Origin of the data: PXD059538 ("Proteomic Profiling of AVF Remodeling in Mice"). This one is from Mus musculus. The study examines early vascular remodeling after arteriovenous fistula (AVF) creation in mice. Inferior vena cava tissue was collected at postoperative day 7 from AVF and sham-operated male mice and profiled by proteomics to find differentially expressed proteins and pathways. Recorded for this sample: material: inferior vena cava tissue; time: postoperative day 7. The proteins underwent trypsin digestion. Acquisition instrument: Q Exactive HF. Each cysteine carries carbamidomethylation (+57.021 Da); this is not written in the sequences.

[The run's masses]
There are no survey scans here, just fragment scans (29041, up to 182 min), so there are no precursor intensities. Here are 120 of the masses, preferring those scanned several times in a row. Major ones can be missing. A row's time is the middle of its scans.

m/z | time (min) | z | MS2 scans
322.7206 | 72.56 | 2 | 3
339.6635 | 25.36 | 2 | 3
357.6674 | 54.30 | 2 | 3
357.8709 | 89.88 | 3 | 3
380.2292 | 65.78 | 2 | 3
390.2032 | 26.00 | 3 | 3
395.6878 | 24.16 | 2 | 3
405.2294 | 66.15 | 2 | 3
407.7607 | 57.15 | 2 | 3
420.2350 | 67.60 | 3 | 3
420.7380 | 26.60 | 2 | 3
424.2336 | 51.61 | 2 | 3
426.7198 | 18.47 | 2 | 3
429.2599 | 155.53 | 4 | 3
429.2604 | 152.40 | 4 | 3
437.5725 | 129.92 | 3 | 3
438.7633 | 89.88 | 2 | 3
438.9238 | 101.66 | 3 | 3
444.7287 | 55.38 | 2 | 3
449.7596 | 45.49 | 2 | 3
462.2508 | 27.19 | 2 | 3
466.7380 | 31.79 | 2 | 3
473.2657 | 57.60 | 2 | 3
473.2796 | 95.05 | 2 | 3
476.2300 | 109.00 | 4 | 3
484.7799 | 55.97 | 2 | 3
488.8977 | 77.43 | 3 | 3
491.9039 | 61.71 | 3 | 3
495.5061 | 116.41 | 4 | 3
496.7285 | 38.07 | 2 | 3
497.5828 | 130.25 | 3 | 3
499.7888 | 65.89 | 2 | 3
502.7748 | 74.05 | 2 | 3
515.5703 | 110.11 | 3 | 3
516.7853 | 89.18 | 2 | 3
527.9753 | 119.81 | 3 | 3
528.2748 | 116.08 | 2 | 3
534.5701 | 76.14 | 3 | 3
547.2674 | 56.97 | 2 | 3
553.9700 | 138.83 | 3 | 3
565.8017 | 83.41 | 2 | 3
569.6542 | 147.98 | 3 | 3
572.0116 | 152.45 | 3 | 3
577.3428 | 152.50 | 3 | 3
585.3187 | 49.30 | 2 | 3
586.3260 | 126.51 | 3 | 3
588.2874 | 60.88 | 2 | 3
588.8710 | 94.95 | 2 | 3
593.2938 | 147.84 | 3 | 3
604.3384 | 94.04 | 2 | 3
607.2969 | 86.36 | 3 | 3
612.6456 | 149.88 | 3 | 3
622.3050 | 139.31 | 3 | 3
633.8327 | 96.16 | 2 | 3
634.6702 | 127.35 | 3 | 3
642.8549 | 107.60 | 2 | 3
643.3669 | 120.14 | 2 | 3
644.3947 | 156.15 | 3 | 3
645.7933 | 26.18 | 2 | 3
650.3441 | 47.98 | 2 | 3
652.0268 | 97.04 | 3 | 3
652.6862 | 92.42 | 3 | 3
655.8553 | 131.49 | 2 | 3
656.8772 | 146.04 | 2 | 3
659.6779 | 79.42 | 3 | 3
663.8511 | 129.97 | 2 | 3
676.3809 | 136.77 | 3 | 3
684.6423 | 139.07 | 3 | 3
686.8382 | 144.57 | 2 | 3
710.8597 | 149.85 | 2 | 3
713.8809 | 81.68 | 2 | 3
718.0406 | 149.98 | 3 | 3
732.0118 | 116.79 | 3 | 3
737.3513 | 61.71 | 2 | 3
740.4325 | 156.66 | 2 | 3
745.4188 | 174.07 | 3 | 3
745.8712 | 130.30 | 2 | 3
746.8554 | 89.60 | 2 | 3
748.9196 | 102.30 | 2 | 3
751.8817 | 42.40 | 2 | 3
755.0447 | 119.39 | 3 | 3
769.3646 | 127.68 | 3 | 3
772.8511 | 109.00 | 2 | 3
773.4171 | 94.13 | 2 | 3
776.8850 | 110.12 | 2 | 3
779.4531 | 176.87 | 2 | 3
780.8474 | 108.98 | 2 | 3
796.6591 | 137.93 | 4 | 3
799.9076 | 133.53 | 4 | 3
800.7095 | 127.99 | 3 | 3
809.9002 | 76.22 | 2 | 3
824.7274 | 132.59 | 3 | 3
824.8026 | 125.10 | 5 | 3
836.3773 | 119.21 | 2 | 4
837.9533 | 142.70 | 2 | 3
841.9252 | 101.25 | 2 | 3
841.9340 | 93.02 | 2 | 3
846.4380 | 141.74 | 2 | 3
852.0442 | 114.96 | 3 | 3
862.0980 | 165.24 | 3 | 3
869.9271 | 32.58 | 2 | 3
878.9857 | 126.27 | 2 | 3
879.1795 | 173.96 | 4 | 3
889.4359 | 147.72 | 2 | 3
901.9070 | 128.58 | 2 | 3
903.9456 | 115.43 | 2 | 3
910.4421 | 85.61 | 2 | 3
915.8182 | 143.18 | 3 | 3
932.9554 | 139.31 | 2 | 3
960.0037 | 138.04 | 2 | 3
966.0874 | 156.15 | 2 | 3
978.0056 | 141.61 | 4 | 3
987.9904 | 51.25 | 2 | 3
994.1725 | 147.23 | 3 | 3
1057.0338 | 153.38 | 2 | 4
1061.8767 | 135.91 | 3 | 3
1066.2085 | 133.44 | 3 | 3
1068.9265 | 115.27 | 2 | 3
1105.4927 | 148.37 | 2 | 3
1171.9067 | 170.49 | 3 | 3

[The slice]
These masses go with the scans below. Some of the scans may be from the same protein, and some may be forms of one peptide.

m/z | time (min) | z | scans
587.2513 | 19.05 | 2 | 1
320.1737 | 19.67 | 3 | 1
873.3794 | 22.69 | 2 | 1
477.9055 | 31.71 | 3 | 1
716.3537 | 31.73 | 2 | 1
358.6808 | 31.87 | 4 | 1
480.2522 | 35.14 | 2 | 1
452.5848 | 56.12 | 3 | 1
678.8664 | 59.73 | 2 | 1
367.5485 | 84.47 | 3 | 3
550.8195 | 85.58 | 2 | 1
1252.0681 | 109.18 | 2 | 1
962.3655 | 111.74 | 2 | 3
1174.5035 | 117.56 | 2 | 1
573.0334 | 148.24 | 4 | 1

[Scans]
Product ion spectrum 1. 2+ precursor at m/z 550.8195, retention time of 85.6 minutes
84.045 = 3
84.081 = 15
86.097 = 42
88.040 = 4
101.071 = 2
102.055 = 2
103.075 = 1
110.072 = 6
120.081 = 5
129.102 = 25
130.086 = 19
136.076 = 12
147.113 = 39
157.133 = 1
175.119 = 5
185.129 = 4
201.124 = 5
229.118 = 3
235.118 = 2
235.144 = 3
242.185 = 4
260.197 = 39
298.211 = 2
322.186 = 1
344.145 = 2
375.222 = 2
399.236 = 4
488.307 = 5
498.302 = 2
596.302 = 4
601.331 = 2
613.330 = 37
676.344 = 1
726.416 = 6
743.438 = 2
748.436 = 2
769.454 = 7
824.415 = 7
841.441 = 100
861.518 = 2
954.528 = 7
Fragment annotation:
84.045: imm(E-H2O)
84.081: imm(K-NH3)
86.097: imm(L/I)
88.040: imm(D)
102.055: imm(E)
129.102: y1-H2O
130.086: y1-NH3
147.113: y1
201.124: int(EV-CO)
229.118: int(EV)
242.185: y2-H2O
260.197: y2
344.145: int(EVD)
375.222: y3
399.236: b3
488.307: y4
498.302: b4
596.302: b5-NH3
613.330: b5
726.416: b6
824.415: b7-NH3
841.441: b7
954.528: b8
Call: RLEVDIDIK
Confidence in the match: very strong

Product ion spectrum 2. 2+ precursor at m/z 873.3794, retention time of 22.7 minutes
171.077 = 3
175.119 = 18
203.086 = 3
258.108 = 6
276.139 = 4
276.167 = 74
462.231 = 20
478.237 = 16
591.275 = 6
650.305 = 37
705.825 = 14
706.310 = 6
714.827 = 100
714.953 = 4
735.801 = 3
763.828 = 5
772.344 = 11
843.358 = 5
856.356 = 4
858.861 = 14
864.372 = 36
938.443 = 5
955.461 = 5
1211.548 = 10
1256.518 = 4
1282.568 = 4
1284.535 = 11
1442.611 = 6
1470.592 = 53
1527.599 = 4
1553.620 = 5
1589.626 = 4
Fragment annotation:
175.119: y1
203.086: b2
258.108: int(EAG)
276.167: y2
462.231: y4
478.237: y8 2+
591.275: y5
650.305: y12 2+
705.825: y13-H2O 2+
706.310: y13-NH3 2+
714.827: y13 2+
735.801: b14 2+
763.828: y14-NH3 2+
772.344: y14 2+
864.372: precursor-H2O 2+
938.443: y8-NH3
955.461: y8
1211.548: y11-NH3
1282.568: y12-NH3
1284.535: b12
1470.592: b14
1553.620: b15-H2O
Call: MADEAGSEAHREGETR
Confidence in the match: very strong

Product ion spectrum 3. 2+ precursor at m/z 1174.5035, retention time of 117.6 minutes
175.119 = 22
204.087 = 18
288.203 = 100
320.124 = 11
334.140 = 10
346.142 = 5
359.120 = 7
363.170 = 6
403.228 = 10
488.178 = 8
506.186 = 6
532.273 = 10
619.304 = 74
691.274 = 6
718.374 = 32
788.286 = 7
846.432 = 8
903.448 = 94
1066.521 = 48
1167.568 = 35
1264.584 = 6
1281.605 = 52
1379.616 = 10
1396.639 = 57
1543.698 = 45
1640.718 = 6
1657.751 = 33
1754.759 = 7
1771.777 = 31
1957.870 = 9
Fragment annotation:
175.119: y1
288.203: y2
320.124: b3
334.140: int(DFA)
403.228: y3
488.178: b5-H2O
506.186: b5
532.273: y4
619.304: y5
691.274: b7
718.374: y6
788.286: b8-NH3
846.432: y7
903.448: y8
1066.521: y9
1167.568: y10
1264.584: y11-NH3
1281.605: y11
1379.616: y12-NH3
1396.639: y12
1543.698: y13
1640.718: y14-NH3
1657.751: y14
1754.759: y15-NH3
1771.777: y15
1957.870: y17
Call: GDFAN(+0.98)ANNFDNTYGQVSEDLR
Confidence in the match: strong

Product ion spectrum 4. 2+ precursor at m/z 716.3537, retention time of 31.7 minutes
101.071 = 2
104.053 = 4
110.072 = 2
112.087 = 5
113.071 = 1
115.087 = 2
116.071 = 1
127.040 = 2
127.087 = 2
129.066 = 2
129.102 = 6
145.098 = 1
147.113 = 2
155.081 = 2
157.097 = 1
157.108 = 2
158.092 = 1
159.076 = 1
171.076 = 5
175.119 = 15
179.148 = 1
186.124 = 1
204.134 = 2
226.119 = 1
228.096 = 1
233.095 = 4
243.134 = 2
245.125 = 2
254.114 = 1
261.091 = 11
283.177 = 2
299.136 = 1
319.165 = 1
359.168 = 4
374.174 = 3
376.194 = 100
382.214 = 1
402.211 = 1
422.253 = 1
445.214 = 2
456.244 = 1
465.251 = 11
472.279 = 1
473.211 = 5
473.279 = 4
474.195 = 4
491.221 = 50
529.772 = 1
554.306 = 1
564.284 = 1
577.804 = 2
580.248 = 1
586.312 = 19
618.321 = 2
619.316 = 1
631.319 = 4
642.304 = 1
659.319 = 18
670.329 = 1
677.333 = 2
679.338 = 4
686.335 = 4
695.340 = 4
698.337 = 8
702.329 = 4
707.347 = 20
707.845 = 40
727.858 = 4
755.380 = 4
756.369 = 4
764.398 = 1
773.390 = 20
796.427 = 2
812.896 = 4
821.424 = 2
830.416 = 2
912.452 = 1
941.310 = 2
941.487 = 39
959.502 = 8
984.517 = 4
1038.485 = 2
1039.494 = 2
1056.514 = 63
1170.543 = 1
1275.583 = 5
Fragment annotation:
104.053: imm(M)
112.087: imm(R-NH3)
127.087: int(PG-CO)
155.081: int(PG)
157.108: y1-H2O
158.092: y1-NH3
175.119: y1
186.124: int(GK)
233.095: a2
243.134: int(EL)
245.125: y2-NH3
261.091: b2
283.177: int(PGK)
359.168: y4-NH3
374.174: b3
376.194: y4
456.244: y9-H2O 2+
465.251: y9 2+
473.211: y5-H2O
474.195: y5-NH3
491.221: y5
529.772: y10 2+
577.804: y11-NH3 2+
586.312: y11 2+
619.316: y6
631.319: a5
659.319: b5
707.347: precursor-H2O 2+
707.845: precursor-NH3 2+
755.380: y8-H2O
756.369: b6
773.390: y8
941.487: b8
1039.494: b9-NH3
1056.514: b9
Call: MELERPGKDGGSR
Confidence in the match: very strong

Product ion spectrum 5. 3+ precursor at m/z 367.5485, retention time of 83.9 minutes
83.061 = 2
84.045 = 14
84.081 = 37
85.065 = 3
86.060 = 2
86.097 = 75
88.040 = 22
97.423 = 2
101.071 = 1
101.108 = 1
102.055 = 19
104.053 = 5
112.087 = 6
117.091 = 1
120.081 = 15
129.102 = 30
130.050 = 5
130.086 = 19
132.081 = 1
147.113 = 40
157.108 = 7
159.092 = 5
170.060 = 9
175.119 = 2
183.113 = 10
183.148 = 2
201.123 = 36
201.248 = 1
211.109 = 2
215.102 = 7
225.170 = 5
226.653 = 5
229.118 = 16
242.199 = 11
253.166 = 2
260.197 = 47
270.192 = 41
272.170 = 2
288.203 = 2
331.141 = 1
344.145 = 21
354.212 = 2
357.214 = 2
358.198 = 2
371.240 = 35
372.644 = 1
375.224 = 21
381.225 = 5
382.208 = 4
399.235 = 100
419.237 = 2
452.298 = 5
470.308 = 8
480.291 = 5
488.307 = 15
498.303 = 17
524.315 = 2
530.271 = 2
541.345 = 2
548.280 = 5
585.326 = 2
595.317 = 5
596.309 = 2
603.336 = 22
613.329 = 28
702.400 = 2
Same neutral mass as scan 1, at another charge, but 2 min earlier. The peaks in common include scan 1's b3, b4, b5, y1, y2, y3 and y4.
Fragment annotation:
84.045: imm(E-H2O)
84.081: imm(K-NH3)
86.097: imm(L/I)
88.040: imm(D)
101.108: imm(K)
102.055: imm(E)
112.087: imm(R-NH3)
129.102: y1-H2O
130.086: y1-NH3
147.113: y1
201.123: int(EV-CO)
211.109: int(EV-H2O)
215.102: int(VD)
229.118: int(EV)
242.199: a2
253.166: b2-NH3
260.197: y2
270.192: b2
344.145: int(EVD)
357.214: y3-H2O
358.198: y3-NH3
371.240: a3
375.224: y3
381.225: b3-H2O
382.208: b3-NH3
399.235: b3
470.308: a4
480.291: b4-H2O
488.307: y4
498.303: b4
585.326: y5-H2O
595.317: b5-H2O
596.309: b5-NH3
603.336: y5
613.329: b5
702.400: y6
Call: RLEVDIDIK
Confidence in the match: very strong

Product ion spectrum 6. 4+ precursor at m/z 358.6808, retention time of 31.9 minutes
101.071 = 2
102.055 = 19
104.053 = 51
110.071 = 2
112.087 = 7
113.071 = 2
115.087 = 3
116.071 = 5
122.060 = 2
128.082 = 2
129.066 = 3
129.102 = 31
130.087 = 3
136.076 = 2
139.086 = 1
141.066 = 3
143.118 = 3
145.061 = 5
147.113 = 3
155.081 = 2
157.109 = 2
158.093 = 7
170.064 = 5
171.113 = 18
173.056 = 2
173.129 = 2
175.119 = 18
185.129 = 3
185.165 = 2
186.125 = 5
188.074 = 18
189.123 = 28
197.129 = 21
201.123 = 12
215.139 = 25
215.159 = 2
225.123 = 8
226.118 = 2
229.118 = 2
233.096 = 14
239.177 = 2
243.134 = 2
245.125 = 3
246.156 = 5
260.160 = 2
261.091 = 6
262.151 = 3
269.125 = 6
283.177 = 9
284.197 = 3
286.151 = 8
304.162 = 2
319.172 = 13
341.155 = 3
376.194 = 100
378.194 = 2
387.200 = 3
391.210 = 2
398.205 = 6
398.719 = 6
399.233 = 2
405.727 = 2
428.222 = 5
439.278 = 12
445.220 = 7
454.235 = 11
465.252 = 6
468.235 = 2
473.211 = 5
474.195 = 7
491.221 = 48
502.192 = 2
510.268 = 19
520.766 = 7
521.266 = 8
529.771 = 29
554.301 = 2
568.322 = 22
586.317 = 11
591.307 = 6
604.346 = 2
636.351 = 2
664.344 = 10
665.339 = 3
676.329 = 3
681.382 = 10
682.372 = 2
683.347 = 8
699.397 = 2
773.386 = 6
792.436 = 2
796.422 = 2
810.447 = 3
Same neutral mass as scan 4, in a different charge state and at about the same time. Shared peaks include scan 4's b2, y1, y4, y5, y8, y9 2+, y10 2+ and y11 2+.
Fragment annotation:
102.055: imm(E)
104.053: imm(M)
112.087: imm(R-NH3)
145.061: int(GS)
155.081: int(PG)
157.109: y1-H2O
158.093: y1-NH3
173.056: int(DG)
175.119: y1
186.125: int(GK)
215.139: int(EL-CO)
225.123: int(EL-H2O)
226.118: y7 3+
233.096: a2
243.134: int(EL)
245.125: y2-NH3
261.091: b2
262.151: y2
283.177: int(PGK)
286.151: int(ER)
319.172: y3
376.194: y4
378.194: y8-H2O 2+
387.200: y8 2+
391.210: y11 3+
398.205: int(PGKD)
399.233: int(LER)
439.278: int(RPGK)
465.252: y9 2+
473.211: y5-H2O
474.195: y5-NH3
491.221: y5
520.766: y10-H2O 2+
521.266: y10-NH3 2+
529.771: y10 2+
586.317: y11 2+
676.329: y7
773.386: y8
Call: MELERPGKDGGSR
Confidence in the match: very strong

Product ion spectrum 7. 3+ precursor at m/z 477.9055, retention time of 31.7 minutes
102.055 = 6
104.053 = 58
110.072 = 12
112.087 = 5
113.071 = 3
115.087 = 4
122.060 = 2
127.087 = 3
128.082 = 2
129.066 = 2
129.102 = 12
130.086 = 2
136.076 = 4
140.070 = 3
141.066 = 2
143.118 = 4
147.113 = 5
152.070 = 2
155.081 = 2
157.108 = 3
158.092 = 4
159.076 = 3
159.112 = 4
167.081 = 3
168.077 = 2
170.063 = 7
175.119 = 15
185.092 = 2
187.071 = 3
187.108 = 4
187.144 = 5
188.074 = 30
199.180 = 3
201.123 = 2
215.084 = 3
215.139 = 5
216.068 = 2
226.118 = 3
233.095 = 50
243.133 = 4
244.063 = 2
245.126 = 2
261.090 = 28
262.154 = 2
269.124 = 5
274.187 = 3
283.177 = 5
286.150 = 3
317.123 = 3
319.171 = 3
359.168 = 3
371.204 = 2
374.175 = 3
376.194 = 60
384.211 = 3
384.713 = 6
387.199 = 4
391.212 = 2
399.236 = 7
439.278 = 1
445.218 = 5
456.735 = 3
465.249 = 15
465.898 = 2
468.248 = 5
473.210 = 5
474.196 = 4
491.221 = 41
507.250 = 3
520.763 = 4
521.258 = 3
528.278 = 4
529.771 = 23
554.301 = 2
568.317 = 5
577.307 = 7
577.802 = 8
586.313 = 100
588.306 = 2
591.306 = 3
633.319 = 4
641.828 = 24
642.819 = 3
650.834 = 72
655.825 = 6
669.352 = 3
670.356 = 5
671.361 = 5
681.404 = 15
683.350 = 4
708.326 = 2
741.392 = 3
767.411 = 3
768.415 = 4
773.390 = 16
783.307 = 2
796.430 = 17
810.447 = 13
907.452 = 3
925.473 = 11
Same neutral mass as scan 6, in a different charge state and at about the same time. The peaks in common include scan 6's y4, y5, y8, y8 2+, y9 2+, y10 2+, y11 2+ and y11 3+.
Fragment annotation:
102.055: imm(E)
104.053: imm(M)
112.087: imm(R-NH3)
127.087: int(PG-CO)
155.081: int(PG)
157.108: y1-H2O
158.092: y1-NH3
175.119: y1
215.139: int(EL-CO)
233.095: a2
243.133: int(EL)
245.126: y2-NH3
261.090: b2
262.154: y2
283.177: int(PGK)
286.150: int(ER)
319.171: y3
359.168: y4-NH3
374.175: b3
376.194: y4
387.199: y8 2+
391.212: y11 3+
399.236: int(LER)
439.278: int(RPGK)
456.735: y9-NH3 2+
465.249: y9 2+
473.210: y5-H2O
474.196: y5-NH3
491.221: y5
520.763: y10-H2O 2+
521.258: y10-NH3 2+
528.278: int(ELER)
529.771: y10 2+
577.307: y11-H2O 2+
577.802: y11-NH3 2+
586.313: y11 2+
641.828: y12-H2O 2+
650.834: y12 2+
773.390: y8
Call: MELERPGKDGGSR
Confidence in the match: very strong

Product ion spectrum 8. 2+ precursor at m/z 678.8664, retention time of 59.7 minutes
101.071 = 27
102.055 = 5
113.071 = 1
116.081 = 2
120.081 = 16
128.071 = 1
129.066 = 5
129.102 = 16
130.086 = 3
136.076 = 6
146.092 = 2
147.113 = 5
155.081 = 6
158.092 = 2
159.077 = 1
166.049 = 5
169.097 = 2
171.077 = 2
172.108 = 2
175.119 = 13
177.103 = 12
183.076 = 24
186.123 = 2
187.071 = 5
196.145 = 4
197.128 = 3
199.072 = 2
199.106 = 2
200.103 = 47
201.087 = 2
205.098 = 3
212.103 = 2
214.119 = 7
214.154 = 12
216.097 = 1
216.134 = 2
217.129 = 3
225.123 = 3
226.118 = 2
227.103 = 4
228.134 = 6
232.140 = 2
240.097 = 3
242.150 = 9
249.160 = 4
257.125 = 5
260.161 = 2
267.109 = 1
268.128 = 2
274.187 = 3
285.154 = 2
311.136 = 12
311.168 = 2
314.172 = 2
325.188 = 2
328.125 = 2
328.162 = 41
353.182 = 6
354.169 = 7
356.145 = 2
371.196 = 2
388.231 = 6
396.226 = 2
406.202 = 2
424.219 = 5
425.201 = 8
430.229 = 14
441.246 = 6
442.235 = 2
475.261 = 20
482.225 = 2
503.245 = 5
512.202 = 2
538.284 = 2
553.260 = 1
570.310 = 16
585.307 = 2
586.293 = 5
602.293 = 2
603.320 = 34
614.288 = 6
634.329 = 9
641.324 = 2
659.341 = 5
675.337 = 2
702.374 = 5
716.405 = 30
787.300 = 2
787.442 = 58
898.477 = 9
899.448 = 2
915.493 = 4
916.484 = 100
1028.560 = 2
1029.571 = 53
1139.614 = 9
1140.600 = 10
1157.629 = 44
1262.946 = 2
Fragment annotation:
101.071: imm(Q)
158.092: y1-NH3
172.108: a2
175.119: y1
183.076: b2-NH3
186.123: int(NV-CO)
200.103: b2
201.087: int(Q(+0.98)A)
214.119: int(NV)
214.154: int(QI-CO)
216.097: int(QS)
242.150: int(QI)
257.125: int(QQ)
274.187: y2
311.136: b3-NH3
314.172: int(IQ(+0.98)A)
328.162: b3
388.231: y3
424.219: b4-NH3
441.246: b4
475.261: y4
553.260: b5-NH3
570.310: y10-H2O 2+
585.307: y5-H2O
586.293: y5-NH3
603.320: y5
641.324: b6
716.405: y6
787.442: y7
898.477: y8-H2O
916.484: y8
1029.571: y9
1139.614: y10-H2O
1140.600: y10-NH3
1157.629: y10
Call: AQQIQ(+0.98)ALQSNVR
Confidence in the match: very strong

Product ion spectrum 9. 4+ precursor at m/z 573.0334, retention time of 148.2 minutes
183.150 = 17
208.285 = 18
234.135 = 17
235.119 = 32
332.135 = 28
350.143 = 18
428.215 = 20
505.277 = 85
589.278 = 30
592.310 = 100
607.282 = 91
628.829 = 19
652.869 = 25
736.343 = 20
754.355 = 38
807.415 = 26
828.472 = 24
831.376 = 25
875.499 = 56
Fragment annotation:
235.119: b2
332.135: b3-H2O
350.143: b3
505.277: y4
589.278: b6-H2O
592.310: y5
607.282: b6
628.829: y11-NH3 2+
736.343: b7-H2O
754.355: b7
875.499: y8
Call: HPDLSGFFDNHFGLISPNFK
Confidence in the match: strong

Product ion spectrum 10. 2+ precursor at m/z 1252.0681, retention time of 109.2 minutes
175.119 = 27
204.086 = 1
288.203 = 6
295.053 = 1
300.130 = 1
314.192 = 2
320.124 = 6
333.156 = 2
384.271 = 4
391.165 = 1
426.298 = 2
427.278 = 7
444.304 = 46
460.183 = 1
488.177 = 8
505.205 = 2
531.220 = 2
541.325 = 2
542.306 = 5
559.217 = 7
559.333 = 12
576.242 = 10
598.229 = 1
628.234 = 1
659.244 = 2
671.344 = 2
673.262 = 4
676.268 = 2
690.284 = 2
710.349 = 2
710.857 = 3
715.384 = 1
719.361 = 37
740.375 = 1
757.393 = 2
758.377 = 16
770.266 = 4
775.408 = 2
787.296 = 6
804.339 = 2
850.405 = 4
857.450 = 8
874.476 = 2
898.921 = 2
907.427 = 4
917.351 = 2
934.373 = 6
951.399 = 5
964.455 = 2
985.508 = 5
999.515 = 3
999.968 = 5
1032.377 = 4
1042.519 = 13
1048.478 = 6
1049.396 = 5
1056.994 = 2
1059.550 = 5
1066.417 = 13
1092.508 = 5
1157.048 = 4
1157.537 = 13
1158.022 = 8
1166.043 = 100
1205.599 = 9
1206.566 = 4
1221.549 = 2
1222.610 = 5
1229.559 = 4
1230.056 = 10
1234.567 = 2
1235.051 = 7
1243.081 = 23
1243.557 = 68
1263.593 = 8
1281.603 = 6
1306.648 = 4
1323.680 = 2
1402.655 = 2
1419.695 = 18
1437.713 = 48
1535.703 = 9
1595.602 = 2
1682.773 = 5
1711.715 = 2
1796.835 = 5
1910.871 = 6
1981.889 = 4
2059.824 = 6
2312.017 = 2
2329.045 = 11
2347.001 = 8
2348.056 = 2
Fragment annotation:
175.119: y1
300.130: int(NAN)
314.192: y2-NH3
320.124: b3
333.156: int(FAN)
391.165: b4
427.278: y3-NH3
444.304: y3
488.177: b5-NH3
505.205: b5
541.325: y4-H2O
542.306: y4-NH3
559.217: b6-NH3
559.333: y4
576.242: b6
671.344: y5-NH3
673.262: b7-NH3
690.284: b7
710.349: y12-H2O 2+
719.361: y12 2+
757.393: y6-H2O
758.377: y6-NH3
775.408: y6
787.296: b8-NH3
804.339: b8
850.405: y14 2+
857.450: y7-NH3
874.476: y7
898.921: y15-NH3 2+
907.427: y15 2+
934.373: b9-NH3
951.399: b9
964.455: y16 2+
985.508: y8-NH3
999.968: y17 2+
1042.519: y9-NH3
1048.478: y18-NH3 2+
1049.396: b10-NH3
1056.994: y18 2+
1059.550: y9
1066.417: b10
1092.508: y19 2+
1157.048: y20-H2O 2+
1157.537: y20-NH3 2+
1166.043: y20 2+
1205.599: y10-NH3
1222.610: y10
1243.557: precursor-NH3 2+
1306.648: y11-NH3
1323.680: y11
1419.695: y12-H2O
1437.713: y12
1535.703: y13-NH3
1682.773: y14-NH3
1711.715: b16-NH3
1796.835: y15-NH3
1910.871: y16-NH3
1981.889: y17-NH3
2059.824: b19
2312.017: b21-NH3
Call: GDFANANNFDNTYGQVSEDLRR
Confidence in the match: very strong

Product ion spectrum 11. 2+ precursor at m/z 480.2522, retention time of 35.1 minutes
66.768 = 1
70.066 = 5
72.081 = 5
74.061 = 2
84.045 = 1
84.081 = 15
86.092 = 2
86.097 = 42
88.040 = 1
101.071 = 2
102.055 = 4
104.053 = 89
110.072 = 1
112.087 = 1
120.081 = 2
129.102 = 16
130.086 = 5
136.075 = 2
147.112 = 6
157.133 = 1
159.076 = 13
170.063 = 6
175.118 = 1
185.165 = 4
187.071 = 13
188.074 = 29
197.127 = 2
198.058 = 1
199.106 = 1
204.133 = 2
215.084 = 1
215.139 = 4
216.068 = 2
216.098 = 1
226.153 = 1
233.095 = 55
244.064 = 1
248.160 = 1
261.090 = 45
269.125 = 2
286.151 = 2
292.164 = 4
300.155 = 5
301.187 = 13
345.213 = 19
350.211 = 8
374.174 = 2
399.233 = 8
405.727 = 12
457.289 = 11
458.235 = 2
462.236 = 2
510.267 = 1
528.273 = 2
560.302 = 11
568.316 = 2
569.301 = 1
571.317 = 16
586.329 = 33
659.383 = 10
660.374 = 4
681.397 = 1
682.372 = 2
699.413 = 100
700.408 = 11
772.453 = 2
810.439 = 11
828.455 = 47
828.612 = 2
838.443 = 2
Compared with scan 4, this peptide measures about 472.20 Da lighter. Shared peaks include scan 4's b2 and b3. Shifted by that mass, divided by the ion's charge: that scan's y6 to 147.112 (y1 here), y8 to 301.187 (y3 here), y11 2+ to 350.211 (y6 2+ here).
Fragment annotation:
70.066: imm(P)
84.045: imm(E-H2O)
84.081: imm(K-NH3)
86.097: imm(L/I)
102.055: imm(E)
104.053: imm(M)
112.087: imm(R-NH3)
129.102: y1-H2O
130.086: y1-NH3
147.112: y1
204.133: y2
233.095: a2
261.090: b2
286.151: int(ER)
301.187: y3
350.211: y6 2+
374.174: b3
399.233: int(LER)
405.727: y7-H2O 2+
457.289: y4
528.273: int(ELER)
568.316: y5-H2O
569.301: y5-NH3
586.329: y5
681.397: y6-H2O
699.413: y6
810.439: y7-H2O
828.455: y7
Call: MELERPGK
Confidence in the match: very strong
Likely co-fragmented peptide: DALVSQPTK/2 at m/z 479.76, with b2 187.071, y2 248.160, b3 300.155, y3 345.213, y5 560.302, y7 772.453

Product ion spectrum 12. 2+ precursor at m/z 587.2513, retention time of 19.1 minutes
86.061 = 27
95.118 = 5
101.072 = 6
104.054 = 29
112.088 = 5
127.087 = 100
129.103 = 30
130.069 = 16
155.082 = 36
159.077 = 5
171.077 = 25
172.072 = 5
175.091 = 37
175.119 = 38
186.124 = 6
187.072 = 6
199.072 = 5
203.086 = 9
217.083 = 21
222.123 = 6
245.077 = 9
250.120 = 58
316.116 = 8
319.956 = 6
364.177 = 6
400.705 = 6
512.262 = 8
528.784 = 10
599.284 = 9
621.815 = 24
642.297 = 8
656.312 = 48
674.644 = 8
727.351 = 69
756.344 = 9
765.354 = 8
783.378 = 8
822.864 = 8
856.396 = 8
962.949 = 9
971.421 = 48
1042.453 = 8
Against scan 2, this peptide measures about 572.26 Da lighter. The peaks in common include that scan's b2 and y1. Shifted by that mass, divided by the ion's charge: scan 2's y12 2+ to 364.177 (y7 2+ here).
Fragment annotation:
104.054: imm(M)
112.088: imm(R-NH3)
175.091: a2
175.119: y1
203.086: b2
316.116: int(ADE)
364.177: y7 2+
512.262: y4
599.284: y5
656.312: y6
727.351: y7
856.396: y8
971.421: y9
1042.453: y10
Call: MADEAGSEAHR
Confidence in the match: very strong

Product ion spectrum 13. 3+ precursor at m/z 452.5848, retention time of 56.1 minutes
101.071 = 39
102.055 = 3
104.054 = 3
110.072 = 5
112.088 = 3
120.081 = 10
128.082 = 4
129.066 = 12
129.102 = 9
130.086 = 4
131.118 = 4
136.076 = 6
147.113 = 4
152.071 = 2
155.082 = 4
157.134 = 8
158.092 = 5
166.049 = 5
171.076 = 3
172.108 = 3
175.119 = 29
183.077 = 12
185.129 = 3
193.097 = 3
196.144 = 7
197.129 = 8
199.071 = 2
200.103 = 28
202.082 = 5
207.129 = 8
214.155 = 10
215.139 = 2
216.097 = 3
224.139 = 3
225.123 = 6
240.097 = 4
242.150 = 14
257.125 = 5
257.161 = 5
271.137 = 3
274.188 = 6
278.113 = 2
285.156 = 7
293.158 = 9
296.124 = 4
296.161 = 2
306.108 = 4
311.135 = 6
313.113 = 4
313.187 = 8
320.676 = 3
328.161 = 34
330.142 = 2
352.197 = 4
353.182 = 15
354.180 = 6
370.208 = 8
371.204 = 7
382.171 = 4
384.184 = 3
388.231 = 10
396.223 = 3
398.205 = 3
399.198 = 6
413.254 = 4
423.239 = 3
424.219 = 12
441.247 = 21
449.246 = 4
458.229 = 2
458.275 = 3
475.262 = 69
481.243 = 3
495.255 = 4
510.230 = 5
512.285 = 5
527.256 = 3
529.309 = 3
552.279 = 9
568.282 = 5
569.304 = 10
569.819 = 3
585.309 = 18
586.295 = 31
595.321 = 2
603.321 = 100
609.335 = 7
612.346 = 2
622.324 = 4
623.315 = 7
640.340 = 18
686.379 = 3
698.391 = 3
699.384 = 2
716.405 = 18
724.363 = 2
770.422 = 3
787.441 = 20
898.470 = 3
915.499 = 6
Compared with scan 8, this peptide measures about 0.99 Da lighter. The peaks in common include that scan's b4, y1, y2, y3, y4, y5, y6 and y7. Moved by the same mass: scan 8's b6 to 640.340, y8 to 915.499.
Fragment annotation:
101.071: imm(Q)
112.088: imm(R-NH3)
157.134: int(AL-CO)
158.092: y1-NH3
172.108: a2
175.119: y1
183.077: b2-NH3
185.129: int(AL)
200.103: b2
202.082: int(SN)
214.155: int(QI-CO)
216.097: int(QS)
242.150: int(QI)
257.125: int(QQ)
257.161: y2-NH3
274.188: y2
293.158: y5-H2O 2+
311.135: b3-NH3
313.187: int(IQA)
328.161: b3
330.142: int(QSN)
370.208: int(QQI)
371.204: y3-NH3
388.231: y3
413.254: a4
423.239: b4-H2O
424.219: b4-NH3
441.247: b4
449.246: y8-H2O 2+
475.262: y4
552.279: b5-NH3
569.304: b5
569.819: y10-H2O 2+
585.309: y5-H2O
586.295: y5-NH3
603.321: y5
612.346: a6
623.315: b6-NH3
640.340: b6
698.391: y6-H2O
699.384: y6-NH3
716.405: y6
770.422: y7-NH3
787.441: y7
898.470: y8-NH3
915.499: y8
Call: AQQIQALQSNVR
Confidence in the match: very strong

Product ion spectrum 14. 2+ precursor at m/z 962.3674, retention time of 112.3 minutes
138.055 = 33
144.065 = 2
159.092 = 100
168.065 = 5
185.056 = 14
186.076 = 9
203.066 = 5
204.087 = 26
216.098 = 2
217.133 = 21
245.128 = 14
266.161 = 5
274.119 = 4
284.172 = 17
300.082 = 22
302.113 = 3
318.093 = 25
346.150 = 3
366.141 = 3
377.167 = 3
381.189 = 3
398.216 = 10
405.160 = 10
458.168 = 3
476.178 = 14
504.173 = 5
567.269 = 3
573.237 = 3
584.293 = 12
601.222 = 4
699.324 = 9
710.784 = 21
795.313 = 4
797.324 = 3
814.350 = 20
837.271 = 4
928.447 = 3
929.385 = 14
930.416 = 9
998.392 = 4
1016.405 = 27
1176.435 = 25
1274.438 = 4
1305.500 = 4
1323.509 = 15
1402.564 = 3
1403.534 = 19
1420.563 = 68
Fragment annotation:
159.092: imm(W)
185.056: b2-H2O
203.066: b2
217.133: int(PF-CO)
245.128: int(PF)
266.161: y2-H2O
274.119: int(DW-CO)
284.172: y2
300.082: b3-H2O
302.113: int(DW)
318.093: b3
381.189: y3-NH3
398.216: y3
405.160: int(PFC)
476.178: a4
504.173: b4
567.269: y4-NH3
584.293: y4
601.222: b5
699.324: y5
710.784: y11 2+
795.313: y12-NH3 2+
797.324: y6-NH3
814.350: y6
929.385: y7
998.392: y8-H2O
1016.405: y8
1176.435: y9
1305.500: y10-H2O
1323.509: y10
1402.564: y11-H2O
1403.534: y11-NH3
1420.563: y11
Call: DSDWPFCSDDDWNHK
Confidence in the match: very strong

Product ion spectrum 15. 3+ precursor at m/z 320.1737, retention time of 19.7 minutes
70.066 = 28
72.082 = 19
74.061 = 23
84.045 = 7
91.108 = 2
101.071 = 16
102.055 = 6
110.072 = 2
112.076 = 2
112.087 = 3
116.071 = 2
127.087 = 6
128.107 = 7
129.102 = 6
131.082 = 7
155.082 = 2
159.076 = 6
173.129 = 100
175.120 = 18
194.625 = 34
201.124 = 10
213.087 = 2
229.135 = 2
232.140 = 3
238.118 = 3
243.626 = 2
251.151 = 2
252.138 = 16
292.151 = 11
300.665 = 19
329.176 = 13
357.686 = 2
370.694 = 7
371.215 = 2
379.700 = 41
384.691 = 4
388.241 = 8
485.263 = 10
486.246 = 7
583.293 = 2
Fragment annotation:
70.066: imm(P)
72.082: imm(V)
74.061: a1
112.087: imm(R-NH3)
127.087: int(GP-CO)
131.082: int(TG-CO)
155.082: int(GP)
159.076: int(TG)
173.129: a2
175.120: y1
194.625: y3 2+
201.124: b2
213.087: int(PD)
243.626: y4-NH3 2+
252.138: y4 2+
292.151: y5-NH3 2+
300.665: y5 2+
329.176: y6 2+
370.694: y7-H2O 2+
371.215: y3-NH3
379.700: y7 2+
388.241: y3
485.263: y4-H2O
486.246: y4-NH3
583.293: y5-NH3
Call: TVTGPDGRR
Confidence in the match: very strong

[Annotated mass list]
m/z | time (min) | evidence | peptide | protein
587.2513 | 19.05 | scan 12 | MADEAGSEAHR | Fga
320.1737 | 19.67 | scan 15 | TVTGPDGRR | Fga
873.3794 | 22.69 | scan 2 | MADEAGSEAHREGETR | Fga
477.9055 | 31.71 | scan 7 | MELERPGKDGGSR | Fga
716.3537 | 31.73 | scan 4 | MELERPGKDGGSR | Fga
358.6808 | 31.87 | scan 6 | MELERPGKDGGSR | Fga
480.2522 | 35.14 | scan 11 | MELERPGK | Fga
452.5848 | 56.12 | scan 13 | AQQIQALQSNVR | Fga
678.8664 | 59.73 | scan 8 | AQQIQ(+0.98)ALQSNVR | Fga
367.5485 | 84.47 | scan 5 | RLEVDIDIK | Fga
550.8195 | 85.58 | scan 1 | RLEVDIDIK | Fga
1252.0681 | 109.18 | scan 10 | GDFANANNFDNTYGQVSEDLRR | Fga
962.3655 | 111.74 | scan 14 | DSDWPFCSDDDWNHK | Fga
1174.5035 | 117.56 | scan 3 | GDFAN(+0.98)ANNFDNTYGQVSEDLR | Fga
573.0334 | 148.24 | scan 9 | HPDLSGFFDNHFGLISPNFK | Fga

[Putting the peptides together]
- Scans 1, 2, 3, 4, 5, 6, 7, 8, 9, 10, 11, 12, 13, 14 and 15: 11 peptides of Fibrinogen alpha chain (Fga, E9PV24). These scans cover residues 50-64, 116-137, 150-161, 169-177, 260-272, 415-423, 461-480 and 525-540 of its 789 residues.